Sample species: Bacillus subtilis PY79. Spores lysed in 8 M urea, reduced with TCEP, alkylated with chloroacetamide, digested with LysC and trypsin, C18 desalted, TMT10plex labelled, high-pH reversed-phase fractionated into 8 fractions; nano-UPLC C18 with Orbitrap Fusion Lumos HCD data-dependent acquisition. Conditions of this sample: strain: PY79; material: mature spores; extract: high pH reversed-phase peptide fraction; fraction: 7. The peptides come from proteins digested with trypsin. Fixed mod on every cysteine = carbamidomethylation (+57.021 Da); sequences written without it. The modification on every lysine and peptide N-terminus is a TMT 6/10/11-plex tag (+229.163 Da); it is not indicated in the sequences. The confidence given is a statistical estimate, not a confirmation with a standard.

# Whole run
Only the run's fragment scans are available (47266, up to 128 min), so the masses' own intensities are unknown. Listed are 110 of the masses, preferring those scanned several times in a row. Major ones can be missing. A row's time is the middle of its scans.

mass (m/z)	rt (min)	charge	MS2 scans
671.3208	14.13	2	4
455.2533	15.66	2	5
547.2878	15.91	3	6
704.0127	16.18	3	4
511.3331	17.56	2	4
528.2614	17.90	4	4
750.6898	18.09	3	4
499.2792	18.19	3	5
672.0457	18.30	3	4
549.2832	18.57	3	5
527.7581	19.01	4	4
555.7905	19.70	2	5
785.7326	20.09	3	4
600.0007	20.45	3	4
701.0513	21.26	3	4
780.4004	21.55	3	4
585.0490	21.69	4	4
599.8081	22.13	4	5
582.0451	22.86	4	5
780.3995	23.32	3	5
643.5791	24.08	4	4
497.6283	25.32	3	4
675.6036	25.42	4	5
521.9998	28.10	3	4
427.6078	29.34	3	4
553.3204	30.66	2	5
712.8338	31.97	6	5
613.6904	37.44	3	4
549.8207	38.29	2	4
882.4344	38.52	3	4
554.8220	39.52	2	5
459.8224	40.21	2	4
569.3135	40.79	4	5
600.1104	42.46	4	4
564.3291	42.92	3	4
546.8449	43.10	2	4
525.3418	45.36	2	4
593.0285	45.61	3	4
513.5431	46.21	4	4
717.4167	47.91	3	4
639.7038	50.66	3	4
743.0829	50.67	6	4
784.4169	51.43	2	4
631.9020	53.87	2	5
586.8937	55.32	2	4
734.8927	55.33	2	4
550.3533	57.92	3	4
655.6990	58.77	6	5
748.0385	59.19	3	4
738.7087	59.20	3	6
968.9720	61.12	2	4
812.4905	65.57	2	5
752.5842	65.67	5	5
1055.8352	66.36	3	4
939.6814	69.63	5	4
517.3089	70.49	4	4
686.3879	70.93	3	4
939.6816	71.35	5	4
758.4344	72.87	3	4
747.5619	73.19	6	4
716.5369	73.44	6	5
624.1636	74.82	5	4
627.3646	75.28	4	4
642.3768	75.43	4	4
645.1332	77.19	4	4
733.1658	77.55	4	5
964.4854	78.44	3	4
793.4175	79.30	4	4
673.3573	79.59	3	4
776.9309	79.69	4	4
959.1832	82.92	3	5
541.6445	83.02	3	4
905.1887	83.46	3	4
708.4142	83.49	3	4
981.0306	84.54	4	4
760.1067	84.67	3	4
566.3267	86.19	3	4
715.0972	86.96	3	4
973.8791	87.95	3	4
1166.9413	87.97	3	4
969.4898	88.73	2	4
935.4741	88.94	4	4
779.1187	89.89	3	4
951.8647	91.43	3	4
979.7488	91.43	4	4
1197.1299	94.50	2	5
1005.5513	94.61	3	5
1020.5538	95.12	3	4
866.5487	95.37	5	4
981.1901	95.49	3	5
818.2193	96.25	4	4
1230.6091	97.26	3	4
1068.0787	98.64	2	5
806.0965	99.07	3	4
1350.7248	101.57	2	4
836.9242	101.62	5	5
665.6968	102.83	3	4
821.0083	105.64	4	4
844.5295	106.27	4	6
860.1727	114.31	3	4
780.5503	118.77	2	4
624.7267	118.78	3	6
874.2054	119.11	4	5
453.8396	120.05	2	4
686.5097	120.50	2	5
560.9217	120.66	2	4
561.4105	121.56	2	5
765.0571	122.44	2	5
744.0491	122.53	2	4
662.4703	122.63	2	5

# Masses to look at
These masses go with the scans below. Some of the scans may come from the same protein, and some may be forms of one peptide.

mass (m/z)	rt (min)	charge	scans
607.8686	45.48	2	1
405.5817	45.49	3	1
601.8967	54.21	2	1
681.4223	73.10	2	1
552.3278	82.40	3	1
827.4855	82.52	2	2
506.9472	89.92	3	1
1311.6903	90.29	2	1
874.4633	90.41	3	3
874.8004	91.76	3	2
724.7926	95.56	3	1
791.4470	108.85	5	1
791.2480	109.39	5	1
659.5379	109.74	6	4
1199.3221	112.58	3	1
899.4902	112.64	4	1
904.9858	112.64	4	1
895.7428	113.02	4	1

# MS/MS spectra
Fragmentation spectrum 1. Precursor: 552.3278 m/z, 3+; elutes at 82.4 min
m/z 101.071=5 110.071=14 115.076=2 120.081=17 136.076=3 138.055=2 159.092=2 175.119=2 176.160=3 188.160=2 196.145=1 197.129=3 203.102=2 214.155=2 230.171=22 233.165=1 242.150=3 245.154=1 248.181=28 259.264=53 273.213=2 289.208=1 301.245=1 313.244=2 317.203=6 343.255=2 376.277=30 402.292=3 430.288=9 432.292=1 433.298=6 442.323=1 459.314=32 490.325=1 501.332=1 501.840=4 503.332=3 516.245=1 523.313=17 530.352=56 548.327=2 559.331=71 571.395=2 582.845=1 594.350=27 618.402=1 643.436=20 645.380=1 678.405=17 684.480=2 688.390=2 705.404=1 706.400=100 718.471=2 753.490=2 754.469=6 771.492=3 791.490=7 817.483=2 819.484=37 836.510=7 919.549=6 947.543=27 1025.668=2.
Sequence: SLEFLQIAM[Oxidation]K isolated at M+1, very high
Protein: ComG operon repressor (comZ, O32437)
Fragment matches:
y1 376.28
y2 523.31
y3 594.35
y7++ 548.33
b1 317.20
b2 430.29
b3 559.33
b4 706.40
b5 819.48
b6 947.54
y2-CH4SO 459.31
y3-CH4SO 530.35
y4-CH4SO 643.44
y5-CH4SO 771.49
b4-H2O 688.39
a1 289.21
a2 402.29
a4 678.41
a5 791.49
a6 919.55
int. LQ-CO 214.16
int. LQ 242.15
immonium Q 101.07
immonium F 120.08
whole tag 230.17

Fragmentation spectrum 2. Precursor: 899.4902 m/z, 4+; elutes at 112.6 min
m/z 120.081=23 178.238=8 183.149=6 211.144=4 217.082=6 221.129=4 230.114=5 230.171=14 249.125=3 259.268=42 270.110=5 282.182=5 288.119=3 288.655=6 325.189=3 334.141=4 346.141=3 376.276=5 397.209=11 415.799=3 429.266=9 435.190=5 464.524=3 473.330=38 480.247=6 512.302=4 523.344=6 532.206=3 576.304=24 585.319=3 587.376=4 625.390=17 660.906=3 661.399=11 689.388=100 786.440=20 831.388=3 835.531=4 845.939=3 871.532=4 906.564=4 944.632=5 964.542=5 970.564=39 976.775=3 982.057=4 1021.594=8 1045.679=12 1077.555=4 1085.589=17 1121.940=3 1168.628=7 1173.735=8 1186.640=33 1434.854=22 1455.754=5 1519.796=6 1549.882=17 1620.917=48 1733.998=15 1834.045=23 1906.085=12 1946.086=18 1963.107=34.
Sequence: AQM[Oxidation]LPLADTFADIGATIADNFQTNKPK, very high
Protein: Phosphopentomutase (drm, P46353)
Fragment matches:
y1 376.28
y2 473.33
y3++ 415.80
y4 944.63
y5 1045.68
y5++ 523.34
y6 1173.74
y6++ 587.38
y7++ 660.91
y8 1434.85
y9 1549.88
y10 1620.92
y11 1734.00
y13 1906.09
y14 1963.11
y14++ 982.06
b2 429.27
b3 576.30
b4 689.39
b5 786.44
b7 970.56
b8 1085.59
b9 1186.64
y14-NH3 1946.09
b3-CH4SO 512.30
b4-CH4SO 625.39
b6-CH4SO 835.53
b7-CH4SO 906.56
b8-CH4SO 1021.59
b9-H2O 1168.63
int. LP-CO 183.15
int. LP 211.14
int. DT 217.08
int. TF-CO 221.13
int. QT 230.11
int. TF 249.13
int. ADT-H2O 270.11
int. PLA 282.18
int. ADT 288.12
int. FAD 334.14
int. PLAD 397.21
int. ADTF 435.19
immonium F 120.08
whole tag 230.17

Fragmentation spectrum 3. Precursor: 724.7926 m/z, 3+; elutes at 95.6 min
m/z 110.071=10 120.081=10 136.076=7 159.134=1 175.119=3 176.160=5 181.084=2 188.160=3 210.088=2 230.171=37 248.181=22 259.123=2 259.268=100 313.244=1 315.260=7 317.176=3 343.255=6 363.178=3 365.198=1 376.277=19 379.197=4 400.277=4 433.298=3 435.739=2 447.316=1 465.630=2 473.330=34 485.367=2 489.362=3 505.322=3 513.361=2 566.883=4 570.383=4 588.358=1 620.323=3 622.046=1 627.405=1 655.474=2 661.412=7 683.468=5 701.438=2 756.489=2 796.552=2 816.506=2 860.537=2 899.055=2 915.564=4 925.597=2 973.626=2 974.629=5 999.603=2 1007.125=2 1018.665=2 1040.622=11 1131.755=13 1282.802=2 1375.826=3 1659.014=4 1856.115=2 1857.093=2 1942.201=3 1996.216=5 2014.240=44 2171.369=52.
Sequence: LGLGLIEDIKGVEK isolated at M+1, very high
Protein: Phosphopentomutase (drm, P46353)
Fragment matches:
y1 376.28
y2 505.32
y4 661.41
y5 1018.67
y6 1131.76
y8 1375.83
y11 1659.01
b1 343.26
b2 400.28
b3 513.36
b4 570.38
b5 683.47
b6 796.55
b7 925.60
b8 1040.62
a1 315.26
a3 485.37
a5 655.47
p 2171.37
whole tag 230.17

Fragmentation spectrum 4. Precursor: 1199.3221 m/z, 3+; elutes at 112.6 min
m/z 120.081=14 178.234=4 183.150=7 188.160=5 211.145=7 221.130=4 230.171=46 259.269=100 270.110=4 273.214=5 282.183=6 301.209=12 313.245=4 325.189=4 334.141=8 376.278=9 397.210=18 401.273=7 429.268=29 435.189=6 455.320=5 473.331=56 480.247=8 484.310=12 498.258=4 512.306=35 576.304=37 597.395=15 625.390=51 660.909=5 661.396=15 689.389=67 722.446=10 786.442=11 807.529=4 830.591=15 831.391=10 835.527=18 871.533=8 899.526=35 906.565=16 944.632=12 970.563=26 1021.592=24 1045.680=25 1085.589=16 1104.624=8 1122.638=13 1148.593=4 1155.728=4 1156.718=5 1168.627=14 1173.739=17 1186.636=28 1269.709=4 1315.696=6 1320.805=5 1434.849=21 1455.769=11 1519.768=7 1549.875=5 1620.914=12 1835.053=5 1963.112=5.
Sequence: AQM[Oxidation]LPLADTFADIGATIADNFQTNKPK isolated at M+1, very high
Protein: Phosphopentomutase (drm, P46353)
Fragment matches:
y1 376.28
y2 473.33
y3 830.59
y4 944.63
y5 1045.68
y6 1173.74
y7 1320.81
y7++ 660.91
y8 1434.85
y9 1549.88
y10 1620.91
y12 1835.05
y14 1963.11
b1 301.21
b2 429.27
b3 576.30
b4 689.39
b5 786.44
b6 899.53
b7 970.56
b8 1085.59
b9 1186.64
b12 1519.77
y2-H2O 455.32
y6-H2O 1155.73
y6-NH3 1156.72
y17-H2O++ 1122.64
b3-CH4SO 512.31
b4-CH4SO 625.39
b5-CH4SO 722.45
b6-CH4SO 835.53
b7-CH4SO 906.57
b8-CH4SO 1021.59
b9-H2O 1168.63
b10-CH4SO 1269.71
b10-H2O 1315.70
b12-CH4SO 1455.77
a1 273.21
a2 401.27
a4 661.40
a6 871.53
int. LP-CO 183.15
int. LP 211.15
int. PLA 282.18
int. FAD 334.14
int. PLAD 397.21
int. ADTF 435.19
int. PLADT 498.26
immonium F 120.08
whole tag 230.17

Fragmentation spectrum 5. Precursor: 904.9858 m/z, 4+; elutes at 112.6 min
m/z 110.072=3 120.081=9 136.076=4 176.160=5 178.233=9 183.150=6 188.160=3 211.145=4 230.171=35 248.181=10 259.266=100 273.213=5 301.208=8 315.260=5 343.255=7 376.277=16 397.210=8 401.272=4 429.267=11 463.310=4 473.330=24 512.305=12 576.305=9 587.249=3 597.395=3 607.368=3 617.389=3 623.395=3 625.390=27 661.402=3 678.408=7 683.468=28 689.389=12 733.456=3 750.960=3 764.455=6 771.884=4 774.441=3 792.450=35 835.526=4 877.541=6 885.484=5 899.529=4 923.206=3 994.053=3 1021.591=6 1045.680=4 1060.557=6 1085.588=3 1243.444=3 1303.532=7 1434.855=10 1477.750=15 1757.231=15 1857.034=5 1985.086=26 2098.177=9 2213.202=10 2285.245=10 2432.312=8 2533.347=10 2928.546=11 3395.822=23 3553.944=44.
Relative to scan 2, this peptide measures about 21.98 Da heavier. Recurring here: scan 2's b2, b3, b4, b8, y1, y2, y5 and y8. Moved by the same mass: scan 2's y14 to 1985.09.
Sequence: AQM[Oxidation]LPLADTFADIGATIADNFQTNKPK plus a sodium ion in place of a proton (+21.982 Da), site not determined, high
Protein: Phosphopentomutase (drm, P46353)
Fragment matches:
y1 376.28
y2 473.33
y5 1045.68
y8 1434.86
y12 1857.03
y14 1985.09
y15 2098.18
y16 2213.20
y23 2928.55
b1 301.21
b2 429.27
b3 576.31
b4 689.39
b6 899.53
b8 1085.59
b3-CH4SO 512.31
b4-CH4SO 625.39
b6-CH4SO 835.53
b8-CH4SO 1021.59
a1 273.21
a2 401.27
int. PLAD 397.21
immonium F 120.08
whole tag 230.17

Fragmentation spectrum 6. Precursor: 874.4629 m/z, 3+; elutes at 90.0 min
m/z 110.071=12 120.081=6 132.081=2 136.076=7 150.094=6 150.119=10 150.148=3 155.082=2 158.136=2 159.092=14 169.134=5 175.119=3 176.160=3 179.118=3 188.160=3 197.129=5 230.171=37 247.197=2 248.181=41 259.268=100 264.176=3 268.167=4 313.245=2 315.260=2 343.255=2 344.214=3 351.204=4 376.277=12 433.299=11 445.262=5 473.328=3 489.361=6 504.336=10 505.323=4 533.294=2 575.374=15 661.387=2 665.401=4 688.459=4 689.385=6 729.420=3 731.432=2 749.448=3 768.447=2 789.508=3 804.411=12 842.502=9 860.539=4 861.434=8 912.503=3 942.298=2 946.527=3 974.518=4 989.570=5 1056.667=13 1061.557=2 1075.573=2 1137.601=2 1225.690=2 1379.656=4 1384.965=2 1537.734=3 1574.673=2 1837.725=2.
Sequence: NTPFN[Deamidated]GISCTGWPVATIAAGK, very high
Protein: Dihydroorotase (pyrC, P25995)
Fragment matches:
y1 376.28
y2 433.30
y3 504.34
y4 575.37
y5 688.46
y6 789.51
y7 860.54
y9 1056.67
b1 344.21
b2 445.26
b4 689.39
b5 804.41
b6 861.43
b7 974.52
b8 1061.56
b11 1379.66
a4 661.39
a7 946.53
int. PVA 268.17
immonium F 120.08
immonium W 159.09
whole tag 230.17

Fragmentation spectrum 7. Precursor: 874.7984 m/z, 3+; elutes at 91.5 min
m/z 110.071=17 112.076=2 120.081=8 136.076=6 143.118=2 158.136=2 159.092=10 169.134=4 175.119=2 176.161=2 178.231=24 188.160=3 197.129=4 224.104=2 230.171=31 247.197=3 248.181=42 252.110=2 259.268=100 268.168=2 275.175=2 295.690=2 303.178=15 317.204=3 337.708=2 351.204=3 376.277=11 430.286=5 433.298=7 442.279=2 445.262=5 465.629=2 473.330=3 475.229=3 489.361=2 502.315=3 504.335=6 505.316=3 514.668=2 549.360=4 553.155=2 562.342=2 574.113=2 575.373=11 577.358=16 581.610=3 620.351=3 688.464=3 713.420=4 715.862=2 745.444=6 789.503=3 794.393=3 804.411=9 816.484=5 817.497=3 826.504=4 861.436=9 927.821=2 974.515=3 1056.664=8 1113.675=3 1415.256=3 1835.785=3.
Sequence: NTPFN[Deamidated]GISCTGWPVATIAAGK isolated at M+1, high
Protein: Dihydroorotase (pyrC, P25995)
Fragment matches:
y1 376.28
y2 433.30
y3 504.34
y4 575.37
y5 688.46
y6 789.50
y9 1056.66
b2 445.26
b5 804.41
b6 861.44
b7 974.52
immonium F 120.08
immonium W 159.09
whole tag 230.17

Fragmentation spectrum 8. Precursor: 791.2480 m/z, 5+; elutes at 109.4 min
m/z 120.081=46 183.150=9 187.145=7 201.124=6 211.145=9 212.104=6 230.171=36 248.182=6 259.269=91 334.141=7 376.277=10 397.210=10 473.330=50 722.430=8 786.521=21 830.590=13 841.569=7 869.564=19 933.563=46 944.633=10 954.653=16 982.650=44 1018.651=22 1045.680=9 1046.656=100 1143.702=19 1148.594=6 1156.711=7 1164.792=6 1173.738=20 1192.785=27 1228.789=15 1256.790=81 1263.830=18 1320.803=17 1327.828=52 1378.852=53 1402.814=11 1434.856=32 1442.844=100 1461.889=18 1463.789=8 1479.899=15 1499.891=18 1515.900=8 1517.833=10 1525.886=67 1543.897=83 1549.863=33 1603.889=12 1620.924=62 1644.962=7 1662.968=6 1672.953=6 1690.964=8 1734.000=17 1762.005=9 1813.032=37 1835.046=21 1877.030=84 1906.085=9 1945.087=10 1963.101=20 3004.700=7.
Compared with scan 2, the neutral mass is about 357.27 Da heavier. Shared peaks include that scan's y4, y5, y6, y8, y10, y11, y13 and y14. Moved by the same mass: scan 2's b2 to 786.52 (b3 here), b3 to 933.56 (b4 here), b4 to 1046.66 (b5 here), b5 to 1143.70 (b6 here), b7 to 1327.83 (b8 here).
Sequence: KAQM[Oxidation]LPLADTFADIGATIADNFQTNKPK, very high
Protein: Phosphopentomutase (drm, P46353)
Fragment matches:
y1 376.28
y2 473.33
y3 830.59
y4 944.63
y5 1045.68
y6 1173.74
y7 1320.80
y8 1434.86
y10 1620.92
y11 1734.00
y12 1835.05
y13 1906.09
y14 1963.10
b3 786.52
b4 933.56
b5 1046.66
b6 1143.70
b7 1256.79
b8 1327.83
b9 1442.84
b10 1543.90
b11 1690.96
b12 1762.01
b13 1877.03
y6-NH3 1156.71
y10-NH3 1603.89
y14-H2O 1945.09
b4-CH4SO 869.56
b5-CH4SO 982.65
b7-CH4SO 1192.79
b8-CH4SO 1263.83
b9-CH4SO 1378.85
b10-CH4SO 1479.90
b10-H2O 1525.89
b11-H2O 1672.95
b13-CH4SO 1813.03
a5 1018.65
a7 1228.79
a10 1515.90
a11 1662.97
int. LP-CO 183.15
int. LP 211.15
int. FAD 334.14
int. PLAD 397.21
immonium F 120.08
whole tag 230.17

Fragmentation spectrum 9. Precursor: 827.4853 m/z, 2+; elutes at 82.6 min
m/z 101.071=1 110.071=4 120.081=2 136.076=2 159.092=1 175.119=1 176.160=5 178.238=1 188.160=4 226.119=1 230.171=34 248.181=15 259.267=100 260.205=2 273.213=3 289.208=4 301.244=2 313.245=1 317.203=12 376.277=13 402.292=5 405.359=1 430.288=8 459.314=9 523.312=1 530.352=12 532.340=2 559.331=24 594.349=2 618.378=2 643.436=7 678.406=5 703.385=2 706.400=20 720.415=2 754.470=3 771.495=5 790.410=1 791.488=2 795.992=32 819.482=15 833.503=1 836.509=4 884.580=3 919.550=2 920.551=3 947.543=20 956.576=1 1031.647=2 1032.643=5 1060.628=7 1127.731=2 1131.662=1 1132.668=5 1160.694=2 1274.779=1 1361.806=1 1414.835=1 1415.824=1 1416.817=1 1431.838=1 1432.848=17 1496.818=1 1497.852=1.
Sequence: SLEFLQIAM[Oxidation]K, very high
Protein: ComG operon repressor (comZ, O32437)
Fragment matches:
y1 376.28
y2 523.31
y3 594.35
b1 317.20
b2 430.29
b3 559.33
b4 706.40
b5 819.48
b6 947.54
b7 1060.63
b8 1131.66
y2-CH4SO 459.31
y3-CH4SO 530.35
y4-CH4SO 643.44
y5-CH4SO 771.50
y6-CH4SO 884.58
y7-CH4SO 1031.65
y8-CH4SO 1160.69
a1 289.21
a2 402.29
a4 678.41
a5 791.49
a6 919.55
immonium Q 101.07
immonium F 120.08
whole tag 230.17

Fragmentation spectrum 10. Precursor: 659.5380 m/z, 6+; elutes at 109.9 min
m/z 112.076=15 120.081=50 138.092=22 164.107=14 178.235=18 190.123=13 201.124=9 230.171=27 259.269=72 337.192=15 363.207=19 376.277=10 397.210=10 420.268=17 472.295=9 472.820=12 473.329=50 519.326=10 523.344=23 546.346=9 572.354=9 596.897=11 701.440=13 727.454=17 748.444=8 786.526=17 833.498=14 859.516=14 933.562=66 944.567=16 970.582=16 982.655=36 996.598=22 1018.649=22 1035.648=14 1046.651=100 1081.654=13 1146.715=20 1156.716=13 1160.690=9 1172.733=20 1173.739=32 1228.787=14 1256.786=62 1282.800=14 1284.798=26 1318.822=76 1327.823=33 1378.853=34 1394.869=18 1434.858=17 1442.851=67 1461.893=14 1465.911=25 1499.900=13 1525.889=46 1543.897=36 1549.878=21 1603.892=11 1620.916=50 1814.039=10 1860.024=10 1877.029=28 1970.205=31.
Same neutral mass as scan 8, in a different charge state. The peaks in common include that scan's b9, b10, b13, y1, y2, y6, y8 and y10.
Sequence: KAQM[Oxidation]LPLADTFADIGATIADNFQTNKPK, very high
Protein: Phosphopentomutase (drm, P46353)
Fragment matches:
y1 376.28
y2 473.33
y4++ 472.82
y5++ 523.34
y6 1173.74
y8 1434.86
y9 1549.88
y10 1620.92
b3 786.53
b4 933.56
b5 1046.65
b6++ 572.35
b7 1256.79
b8 1327.82
b9 1442.85
b10 1543.90
b13 1877.03
y6-NH3 1156.72
y10-NH3 1603.89
b9-CH4SO 1378.85
b10-H2O 1525.89
a5 1018.65
a7 1228.79
int. PLAD 397.21
immonium F 120.08
whole tag 230.17

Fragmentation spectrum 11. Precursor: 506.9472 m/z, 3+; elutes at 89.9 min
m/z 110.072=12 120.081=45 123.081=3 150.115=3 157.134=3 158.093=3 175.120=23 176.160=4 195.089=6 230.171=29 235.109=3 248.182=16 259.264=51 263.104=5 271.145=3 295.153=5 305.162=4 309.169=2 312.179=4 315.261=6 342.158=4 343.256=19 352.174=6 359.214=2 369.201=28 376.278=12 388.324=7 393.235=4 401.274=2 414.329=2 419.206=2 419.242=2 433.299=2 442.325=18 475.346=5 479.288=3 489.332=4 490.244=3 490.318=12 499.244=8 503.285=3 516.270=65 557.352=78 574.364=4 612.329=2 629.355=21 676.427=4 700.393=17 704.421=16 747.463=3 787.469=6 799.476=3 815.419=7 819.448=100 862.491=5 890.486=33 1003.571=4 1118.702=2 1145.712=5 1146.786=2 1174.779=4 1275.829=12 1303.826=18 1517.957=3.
Sequence: LVDFDALFGHR, very high
Protein: Phosphopentomutase (drm, P46353)
Fragment matches:
y1 175.12
y2 312.18
y3 369.20
y4 516.27
y5 629.36
y6 700.39
y7 815.42
b1 343.26
b2 442.33
b3 557.35
b4 704.42
b5 819.45
b6 890.49
b7 1003.57
y1-NH3 158.09
y2-NH3 295.15
y3-NH3 352.17
y4-NH3 499.24
y5-NH3 612.33
a1 315.26
a2 414.33
a4 676.43
a6 862.49
int. GH 195.09
int. DF-CO 235.11
int. DF 263.10
int. FGH 342.16
immonium H 110.07
immonium F 120.08
whole tag 230.17

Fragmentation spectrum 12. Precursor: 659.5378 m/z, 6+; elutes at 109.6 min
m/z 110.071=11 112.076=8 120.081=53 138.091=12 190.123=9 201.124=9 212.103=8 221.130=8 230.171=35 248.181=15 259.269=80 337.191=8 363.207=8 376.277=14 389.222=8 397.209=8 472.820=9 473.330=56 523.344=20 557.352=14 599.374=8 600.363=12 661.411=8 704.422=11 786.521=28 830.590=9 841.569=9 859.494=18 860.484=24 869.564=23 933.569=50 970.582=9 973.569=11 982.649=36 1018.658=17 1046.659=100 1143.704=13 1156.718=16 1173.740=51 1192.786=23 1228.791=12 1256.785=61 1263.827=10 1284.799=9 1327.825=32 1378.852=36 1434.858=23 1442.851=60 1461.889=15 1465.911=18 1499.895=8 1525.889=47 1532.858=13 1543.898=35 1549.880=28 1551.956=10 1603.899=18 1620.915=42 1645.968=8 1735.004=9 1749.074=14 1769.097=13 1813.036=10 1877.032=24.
Same precursor as scan 10 and at about the same time. The peaks in common include scan 10's y1, y2, y4++, y5++, y6, y8, y9 and y10.
Sequence: KAQM[Oxidation]LPLADTFADIGATIADNFQTNKPK, very high
Protein: Phosphopentomutase (drm, P46353)
Fragment matches:
y1 376.28
y2 473.33
y3 830.59
y4++ 472.82
y5++ 523.34
y6 1173.74
y8 1434.86
y9 1549.88
y10 1620.92
b3 786.52
b4 933.57
b6 1143.70
b7 1256.79
b8 1327.83
b9 1442.85
b10 1543.90
b13 1877.03
y6-NH3 1156.72
y9-NH3 1532.86
y10-NH3 1603.90
b4-CH4SO 869.56
b5-CH4SO 982.65
b7-CH4SO 1192.79
b8-CH4SO 1263.83
b9-CH4SO 1378.85
b10-H2O 1525.89
b13-CH4SO 1813.04
a7 1228.79
int. PLAD 397.21
immonium F 120.08
whole tag 230.17

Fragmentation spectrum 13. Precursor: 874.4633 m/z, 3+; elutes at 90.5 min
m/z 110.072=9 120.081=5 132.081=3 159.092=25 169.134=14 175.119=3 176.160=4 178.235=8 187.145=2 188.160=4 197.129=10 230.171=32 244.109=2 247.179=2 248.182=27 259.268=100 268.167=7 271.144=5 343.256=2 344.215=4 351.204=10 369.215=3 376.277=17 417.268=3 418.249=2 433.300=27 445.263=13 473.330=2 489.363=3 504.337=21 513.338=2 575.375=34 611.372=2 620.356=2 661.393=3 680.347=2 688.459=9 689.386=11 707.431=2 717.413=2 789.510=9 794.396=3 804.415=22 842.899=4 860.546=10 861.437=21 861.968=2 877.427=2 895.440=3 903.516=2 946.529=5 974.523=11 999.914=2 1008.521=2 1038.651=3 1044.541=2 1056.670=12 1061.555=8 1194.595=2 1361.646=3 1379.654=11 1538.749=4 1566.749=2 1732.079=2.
Same precursor as scan 6. Shared peaks include that scan's y1, y2, y3, y4, y5, y6, y7 and y9.
Sequence: NTPFN[Deamidated]GISCTGWPVATIAAGK, very high
Protein: Dihydroorotase (pyrC, P25995)
Fragment matches:
y1 376.28
y2 433.30
y3 504.34
y4 575.38
y5 688.46
y6 789.51
y7 860.55
y9 1056.67
b1 344.22
b2 445.26
b4 689.39
b5 804.42
b6 861.44
b7 974.52
b8 1061.56
b11 1379.65
y9-H2O 1038.65
b11-H2O 1361.65
a2 417.27
a4 661.39
a7 946.53
int. PV-CO 169.13
int. PV 197.13
int. GW 244.11
int. PVA 268.17
int. PVAT 369.22
immonium F 120.08
immonium W 159.09
whole tag 230.17

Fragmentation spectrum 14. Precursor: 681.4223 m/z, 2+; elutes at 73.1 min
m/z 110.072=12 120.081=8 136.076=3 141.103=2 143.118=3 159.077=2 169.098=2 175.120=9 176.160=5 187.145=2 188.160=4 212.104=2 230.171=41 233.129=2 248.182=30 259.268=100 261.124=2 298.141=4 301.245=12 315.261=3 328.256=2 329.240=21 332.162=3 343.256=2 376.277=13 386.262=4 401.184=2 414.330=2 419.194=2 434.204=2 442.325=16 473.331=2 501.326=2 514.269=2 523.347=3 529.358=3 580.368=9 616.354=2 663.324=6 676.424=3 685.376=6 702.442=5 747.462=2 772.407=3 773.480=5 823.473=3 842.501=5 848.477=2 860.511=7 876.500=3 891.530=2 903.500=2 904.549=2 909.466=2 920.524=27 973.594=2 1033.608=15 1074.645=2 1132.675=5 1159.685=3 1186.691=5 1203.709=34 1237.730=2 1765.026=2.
Sequence: VLPYASITIR, very high
Protein: Dihydroorotase (pyrC, P25995)
Fragment matches:
y1 175.12
y7 823.47
y8 920.52
y9 1033.61
b1 329.24
b2 442.33
b4 702.44
b5 773.48
b6 860.51
b7 973.59
b8 1074.65
y8-NH3 903.50
b6-H2O 842.50
a1 301.25
a2 414.33
int. PYA 332.16
int. PYAS 419.19
immonium Y 136.08
whole tag 230.17

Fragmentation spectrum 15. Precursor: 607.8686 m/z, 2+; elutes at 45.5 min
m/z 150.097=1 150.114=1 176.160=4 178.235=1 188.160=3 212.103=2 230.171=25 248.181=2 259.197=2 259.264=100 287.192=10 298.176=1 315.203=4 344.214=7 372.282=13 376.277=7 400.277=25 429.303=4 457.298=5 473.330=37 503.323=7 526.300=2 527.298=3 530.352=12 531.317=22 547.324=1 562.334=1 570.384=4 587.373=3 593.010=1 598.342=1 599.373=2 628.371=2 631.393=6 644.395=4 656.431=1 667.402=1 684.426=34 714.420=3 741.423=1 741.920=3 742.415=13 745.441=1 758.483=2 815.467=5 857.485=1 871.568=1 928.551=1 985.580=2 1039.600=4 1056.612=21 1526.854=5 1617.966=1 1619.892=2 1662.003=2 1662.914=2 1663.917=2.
Sequence: GLMPNPK, very high
Protein: Large ribosomal subunit protein uL1 (rplA, Q06797)
Fragment matches:
y1 376.28
y2 473.33
y3 587.37
y4 684.43
y5 815.47
y6 928.55
b1 287.19
b2 400.28
b3 531.32
b4 628.37
b5 742.42
y4-NH3 667.40
a1 259.20
a2 372.28
a3 503.32
a5 714.42
int. PN 212.10
whole tag 230.17

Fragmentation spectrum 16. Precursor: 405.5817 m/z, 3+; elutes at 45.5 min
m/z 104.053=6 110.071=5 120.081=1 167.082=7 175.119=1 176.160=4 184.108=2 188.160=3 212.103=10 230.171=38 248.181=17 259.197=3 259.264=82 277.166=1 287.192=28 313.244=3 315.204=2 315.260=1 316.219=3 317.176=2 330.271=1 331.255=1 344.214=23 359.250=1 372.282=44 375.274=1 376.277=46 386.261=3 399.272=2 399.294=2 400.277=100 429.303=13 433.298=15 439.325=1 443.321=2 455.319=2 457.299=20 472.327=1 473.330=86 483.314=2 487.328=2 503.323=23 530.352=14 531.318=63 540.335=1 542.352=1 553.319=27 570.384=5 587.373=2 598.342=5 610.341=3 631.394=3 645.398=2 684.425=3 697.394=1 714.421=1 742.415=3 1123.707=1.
Same neutral mass as scan 15, in a different charge state and at about the same time. The peaks in common include scan 15's b1, b2, b3, b5, y1, y2, y3 and y4.
Sequence: GLMPNPK, very high
Protein: Large ribosomal subunit protein uL1 (rplA, Q06797)
Fragment matches:
y1 376.28
y2 473.33
y3 587.37
y4 684.43
b1 287.19
b2 400.28
b3 531.32
b5 742.42
y1-NH3 359.25
y2-H2O 455.32
a1 259.20
a2 372.28
a3 503.32
a5 714.42
int. PN-CO 184.11
int. PN 212.10
immonium M 104.05
whole tag 230.17

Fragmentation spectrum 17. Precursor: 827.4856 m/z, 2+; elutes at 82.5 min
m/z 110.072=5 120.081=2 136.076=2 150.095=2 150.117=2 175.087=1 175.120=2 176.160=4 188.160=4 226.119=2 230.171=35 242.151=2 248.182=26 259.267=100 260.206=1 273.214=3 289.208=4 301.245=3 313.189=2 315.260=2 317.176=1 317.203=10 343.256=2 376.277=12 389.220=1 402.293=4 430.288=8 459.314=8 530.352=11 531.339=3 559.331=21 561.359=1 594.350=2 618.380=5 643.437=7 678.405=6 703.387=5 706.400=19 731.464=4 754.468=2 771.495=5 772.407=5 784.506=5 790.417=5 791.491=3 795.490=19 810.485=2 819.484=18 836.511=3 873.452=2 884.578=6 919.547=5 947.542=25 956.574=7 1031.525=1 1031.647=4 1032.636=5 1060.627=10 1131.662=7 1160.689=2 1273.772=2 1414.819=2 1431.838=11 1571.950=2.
Same precursor as scan 9 and at about the same time. Shared peaks include that scan's b3, b4, b5, b6, b7, b8, y1 and y3.
Sequence: SLEFLQIAM[Oxidation]K, very high
Protein: ComG operon repressor (comZ, O32437)
Fragment matches:
y1 376.28
y3 594.35
b1 317.20
b2 430.29
b3 559.33
b4 706.40
b5 819.48
b6 947.54
b7 1060.63
b8 1131.66
y2-CH4SO 459.31
y3-CH4SO 530.35
y4-CH4SO 643.44
y5-CH4SO 771.50
y6-CH4SO 884.58
y7-CH4SO 1031.65
y8-CH4SO 1160.69
y9-CH4SO 1273.77
a1 289.21
a2 402.29
a3 531.34
a4 678.41
a5 791.49
a6 919.55
a7 1032.64
p-CH4SO++ 795.49
int. QIA 313.19
int. FLQ 389.22
immonium F 120.08
whole tag 230.17

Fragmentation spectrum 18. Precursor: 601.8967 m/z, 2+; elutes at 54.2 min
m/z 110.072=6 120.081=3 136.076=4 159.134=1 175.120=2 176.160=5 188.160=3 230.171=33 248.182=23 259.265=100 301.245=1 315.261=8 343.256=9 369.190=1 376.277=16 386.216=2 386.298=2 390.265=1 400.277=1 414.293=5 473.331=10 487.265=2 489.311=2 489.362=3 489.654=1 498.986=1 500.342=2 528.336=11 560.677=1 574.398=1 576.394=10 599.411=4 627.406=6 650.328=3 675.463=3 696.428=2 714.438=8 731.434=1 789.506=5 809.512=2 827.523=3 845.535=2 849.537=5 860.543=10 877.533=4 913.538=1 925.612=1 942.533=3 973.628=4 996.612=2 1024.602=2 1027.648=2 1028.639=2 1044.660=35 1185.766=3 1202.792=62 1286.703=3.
Sequence: LANVSIK, very high
Protein: Multidrug-efflux transporter 1 regulator (bmrR, P39075)
Fragment matches:
y1 376.28
y2 489.36
y3 576.39
y4 675.46
y5 789.51
y6 860.54
b1 343.26
b2 414.29
b3 528.34
b4 627.41
b5 714.44
b6 827.52
b5-H2O 696.43
b6-H2O 809.51
a1 315.26
a2 386.30
a3 500.34
a4 599.41
p 1202.79
whole tag 230.17

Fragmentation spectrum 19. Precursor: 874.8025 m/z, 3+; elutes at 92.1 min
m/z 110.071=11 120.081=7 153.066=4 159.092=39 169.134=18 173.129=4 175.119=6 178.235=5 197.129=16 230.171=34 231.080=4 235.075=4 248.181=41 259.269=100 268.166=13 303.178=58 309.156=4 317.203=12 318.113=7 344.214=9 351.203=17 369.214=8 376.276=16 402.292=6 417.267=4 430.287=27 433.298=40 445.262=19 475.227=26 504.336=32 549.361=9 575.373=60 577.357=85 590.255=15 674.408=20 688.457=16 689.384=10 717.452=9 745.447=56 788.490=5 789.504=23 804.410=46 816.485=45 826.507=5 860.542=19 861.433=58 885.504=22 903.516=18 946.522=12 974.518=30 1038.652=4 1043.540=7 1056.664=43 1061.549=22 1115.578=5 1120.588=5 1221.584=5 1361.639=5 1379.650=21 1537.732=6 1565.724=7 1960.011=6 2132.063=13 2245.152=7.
Sequence: NTPFN[Deamidated]GISCTGWPVATIAAGK isolated at M+1, high
Protein: Dihydroorotase (pyrC, P25995)
Fragment matches:
y1 376.28
y2 433.30
y3 504.34
y4 575.37
y5 688.46
y6 789.50
y7 860.54
y9 1056.66
b1 344.21
b2 445.26
b4 689.38
b5 804.41
b6 861.43
b7 974.52
b8 1061.55
b9 1221.58
b11 1379.65
b12 1565.72
y9-H2O 1038.65
b8-H2O 1043.54
b11-H2O 1361.64
a2 417.27
a7 946.52
a12 1537.73
int. PV-CO 169.13
int. PV 197.13
int. PVA 268.17
int. PVAT 369.21
immonium F 120.08
immonium W 159.09
whole tag 230.17

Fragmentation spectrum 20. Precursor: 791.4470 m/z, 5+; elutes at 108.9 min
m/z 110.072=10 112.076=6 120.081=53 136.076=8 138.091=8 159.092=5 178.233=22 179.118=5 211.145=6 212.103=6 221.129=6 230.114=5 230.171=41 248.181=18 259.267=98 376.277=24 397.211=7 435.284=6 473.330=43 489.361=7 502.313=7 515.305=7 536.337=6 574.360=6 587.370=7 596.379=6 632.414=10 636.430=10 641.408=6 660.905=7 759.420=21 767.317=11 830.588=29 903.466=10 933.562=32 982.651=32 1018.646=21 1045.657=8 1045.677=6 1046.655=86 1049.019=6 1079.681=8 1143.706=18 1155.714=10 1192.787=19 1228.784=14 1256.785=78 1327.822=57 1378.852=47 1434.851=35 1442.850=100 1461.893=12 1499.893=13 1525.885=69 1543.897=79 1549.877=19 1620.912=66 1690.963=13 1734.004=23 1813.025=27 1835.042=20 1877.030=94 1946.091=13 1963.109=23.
Sequence: KAQM[Oxidation]LPLADTFADIGATIADNFQTNKPK isolated at M+1, very high
Protein: Phosphopentomutase (drm, P46353)
Fragment matches:
y1 376.28
y2 473.33
y3 830.59
y5 1045.68
y6++ 587.37
y7++ 660.91
y8 1434.85
y9 1549.88
y10 1620.91
y11 1734.00
y12 1835.04
y14 1963.11
b4 933.56
b5 1046.66
b6 1143.71
b7 1256.79
b8 1327.82
b9 1442.85
b10 1543.90
b11 1690.96
b13 1877.03
y14-NH3 1946.09
b5-CH4SO 982.65
b7-CH4SO 1192.79
b9-CH4SO 1378.85
b10-H2O 1525.89
b13-CH4SO 1813.03
a5 1018.65
a7 1228.78
int. LP 211.15
int. QT-H2O 212.10
int. QT 230.11
int. PLAD 397.21
immonium F 120.08
whole tag 230.17

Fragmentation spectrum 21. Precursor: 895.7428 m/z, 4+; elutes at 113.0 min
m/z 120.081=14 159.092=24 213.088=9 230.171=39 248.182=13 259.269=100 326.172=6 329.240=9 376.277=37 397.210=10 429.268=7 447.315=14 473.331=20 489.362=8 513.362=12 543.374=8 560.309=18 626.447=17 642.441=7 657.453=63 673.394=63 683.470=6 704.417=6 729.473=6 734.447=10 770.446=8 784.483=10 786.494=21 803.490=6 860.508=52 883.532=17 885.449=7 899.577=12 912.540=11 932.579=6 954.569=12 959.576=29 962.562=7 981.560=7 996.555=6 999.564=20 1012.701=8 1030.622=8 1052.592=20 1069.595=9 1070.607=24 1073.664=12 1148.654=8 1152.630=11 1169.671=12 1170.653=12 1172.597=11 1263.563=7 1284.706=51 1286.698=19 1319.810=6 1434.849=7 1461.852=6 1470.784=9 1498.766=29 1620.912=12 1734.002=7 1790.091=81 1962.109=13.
Sequence: AQMLPLADTFADIGATIADNFQTNKPK isolated at M+1, very high
Protein: Phosphopentomutase (drm, P46353)
Fragment matches:
y1 376.28
y2 473.33
y8 1434.85
y10 1620.91
y11 1734.00
b2 429.27
b3 560.31
b4 673.39
b5 770.45
b6 883.53
b7 954.57
b8 1069.60
b9 1170.65
b9-H2O 1152.63
int. PLAD 397.21
immonium F 120.08
whole tag 230.17
b8 13C 1070.61

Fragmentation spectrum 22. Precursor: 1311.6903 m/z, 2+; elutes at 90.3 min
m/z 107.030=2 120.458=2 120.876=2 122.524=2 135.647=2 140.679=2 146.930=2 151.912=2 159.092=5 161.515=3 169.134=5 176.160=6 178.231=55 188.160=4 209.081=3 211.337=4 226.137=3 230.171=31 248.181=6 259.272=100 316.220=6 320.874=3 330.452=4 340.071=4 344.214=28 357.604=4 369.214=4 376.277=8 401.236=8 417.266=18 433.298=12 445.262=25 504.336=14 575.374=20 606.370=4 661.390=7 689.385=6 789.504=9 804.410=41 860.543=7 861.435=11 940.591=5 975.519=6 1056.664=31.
Sequence: NTPFN[Deamidated]GISCTGWPVATIAAGK isolated at M+1, high
Protein: Dihydroorotase (pyrC, P25995)
Fragment matches:
y1 376.28
y2 433.30
y3 504.34
y4 575.37
y6 789.50
y7 860.54
y9 1056.66
b1 344.21
b2 445.26
b4 689.39
b5 804.41
b6 861.44
a1 316.22
a2 417.27
a4 661.39
int. PVAT 369.21
immonium W 159.09
whole tag 230.17

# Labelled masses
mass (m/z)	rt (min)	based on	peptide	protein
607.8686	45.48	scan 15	GLMPNPK	rplA
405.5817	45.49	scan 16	GLMPNPK	rplA
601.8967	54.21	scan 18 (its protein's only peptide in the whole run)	LANVSIK	bmrR (rests on one peptide)
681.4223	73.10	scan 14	VLPYASITIR	pyrC
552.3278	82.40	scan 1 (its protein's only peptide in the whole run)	SLEFLQIAM[Oxidation]K isolated at M+1	comZ (rests on one peptide)
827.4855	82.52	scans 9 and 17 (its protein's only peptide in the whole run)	SLEFLQIAM[Oxidation]K	comZ (rests on one peptide)
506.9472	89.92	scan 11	LVDFDALFGHR	drm
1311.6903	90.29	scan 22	NTPFN[Deamidated]GISCTGWPVATIAAGK isolated at M+1	pyrC
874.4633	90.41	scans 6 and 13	NTPFN[Deamidated]GISCTGWPVATIAAGK	pyrC
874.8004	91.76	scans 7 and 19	NTPFN[Deamidated]GISCTGWPVATIAAGK isolated at M+1	pyrC
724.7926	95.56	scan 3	LGLGLIEDIKGVEK isolated at M+1	drm
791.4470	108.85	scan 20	KAQM[Oxidation]LPLADTFADIGATIADNFQTNKPK isolated at M+1	drm
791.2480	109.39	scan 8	KAQM[Oxidation]LPLADTFADIGATIADNFQTNKPK	drm
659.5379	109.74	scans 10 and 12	KAQM[Oxidation]LPLADTFADIGATIADNFQTNKPK	drm
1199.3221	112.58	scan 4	AQM[Oxidation]LPLADTFADIGATIADNFQTNKPK isolated at M+1	drm
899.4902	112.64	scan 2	AQM[Oxidation]LPLADTFADIGATIADNFQTNKPK	drm
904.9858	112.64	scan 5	AQM[Oxidation]LPLADTFADIGATIADNFQTNKPK + a sodium ion in place of a proton (+21.982 Da) (site open)	drm
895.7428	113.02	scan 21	AQMLPLADTFADIGATIADNFQTNKPK isolated at M+1	drm

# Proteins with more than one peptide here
- Scans 2, 3, 4, 5, 8, 10, 11, 12, 20 and 21: 4 peptides of Phosphopentomutase (drm, P46353). These scans cover residues 54-67, 284-294 and 357-384 of its 394 residues.
- Scans 6, 7, 13, 14, 19 and 22: 2 peptides of Dihydroorotase (pyrC, P25995). These scans cover residues 119-128 and 398-418 of its 428 residues.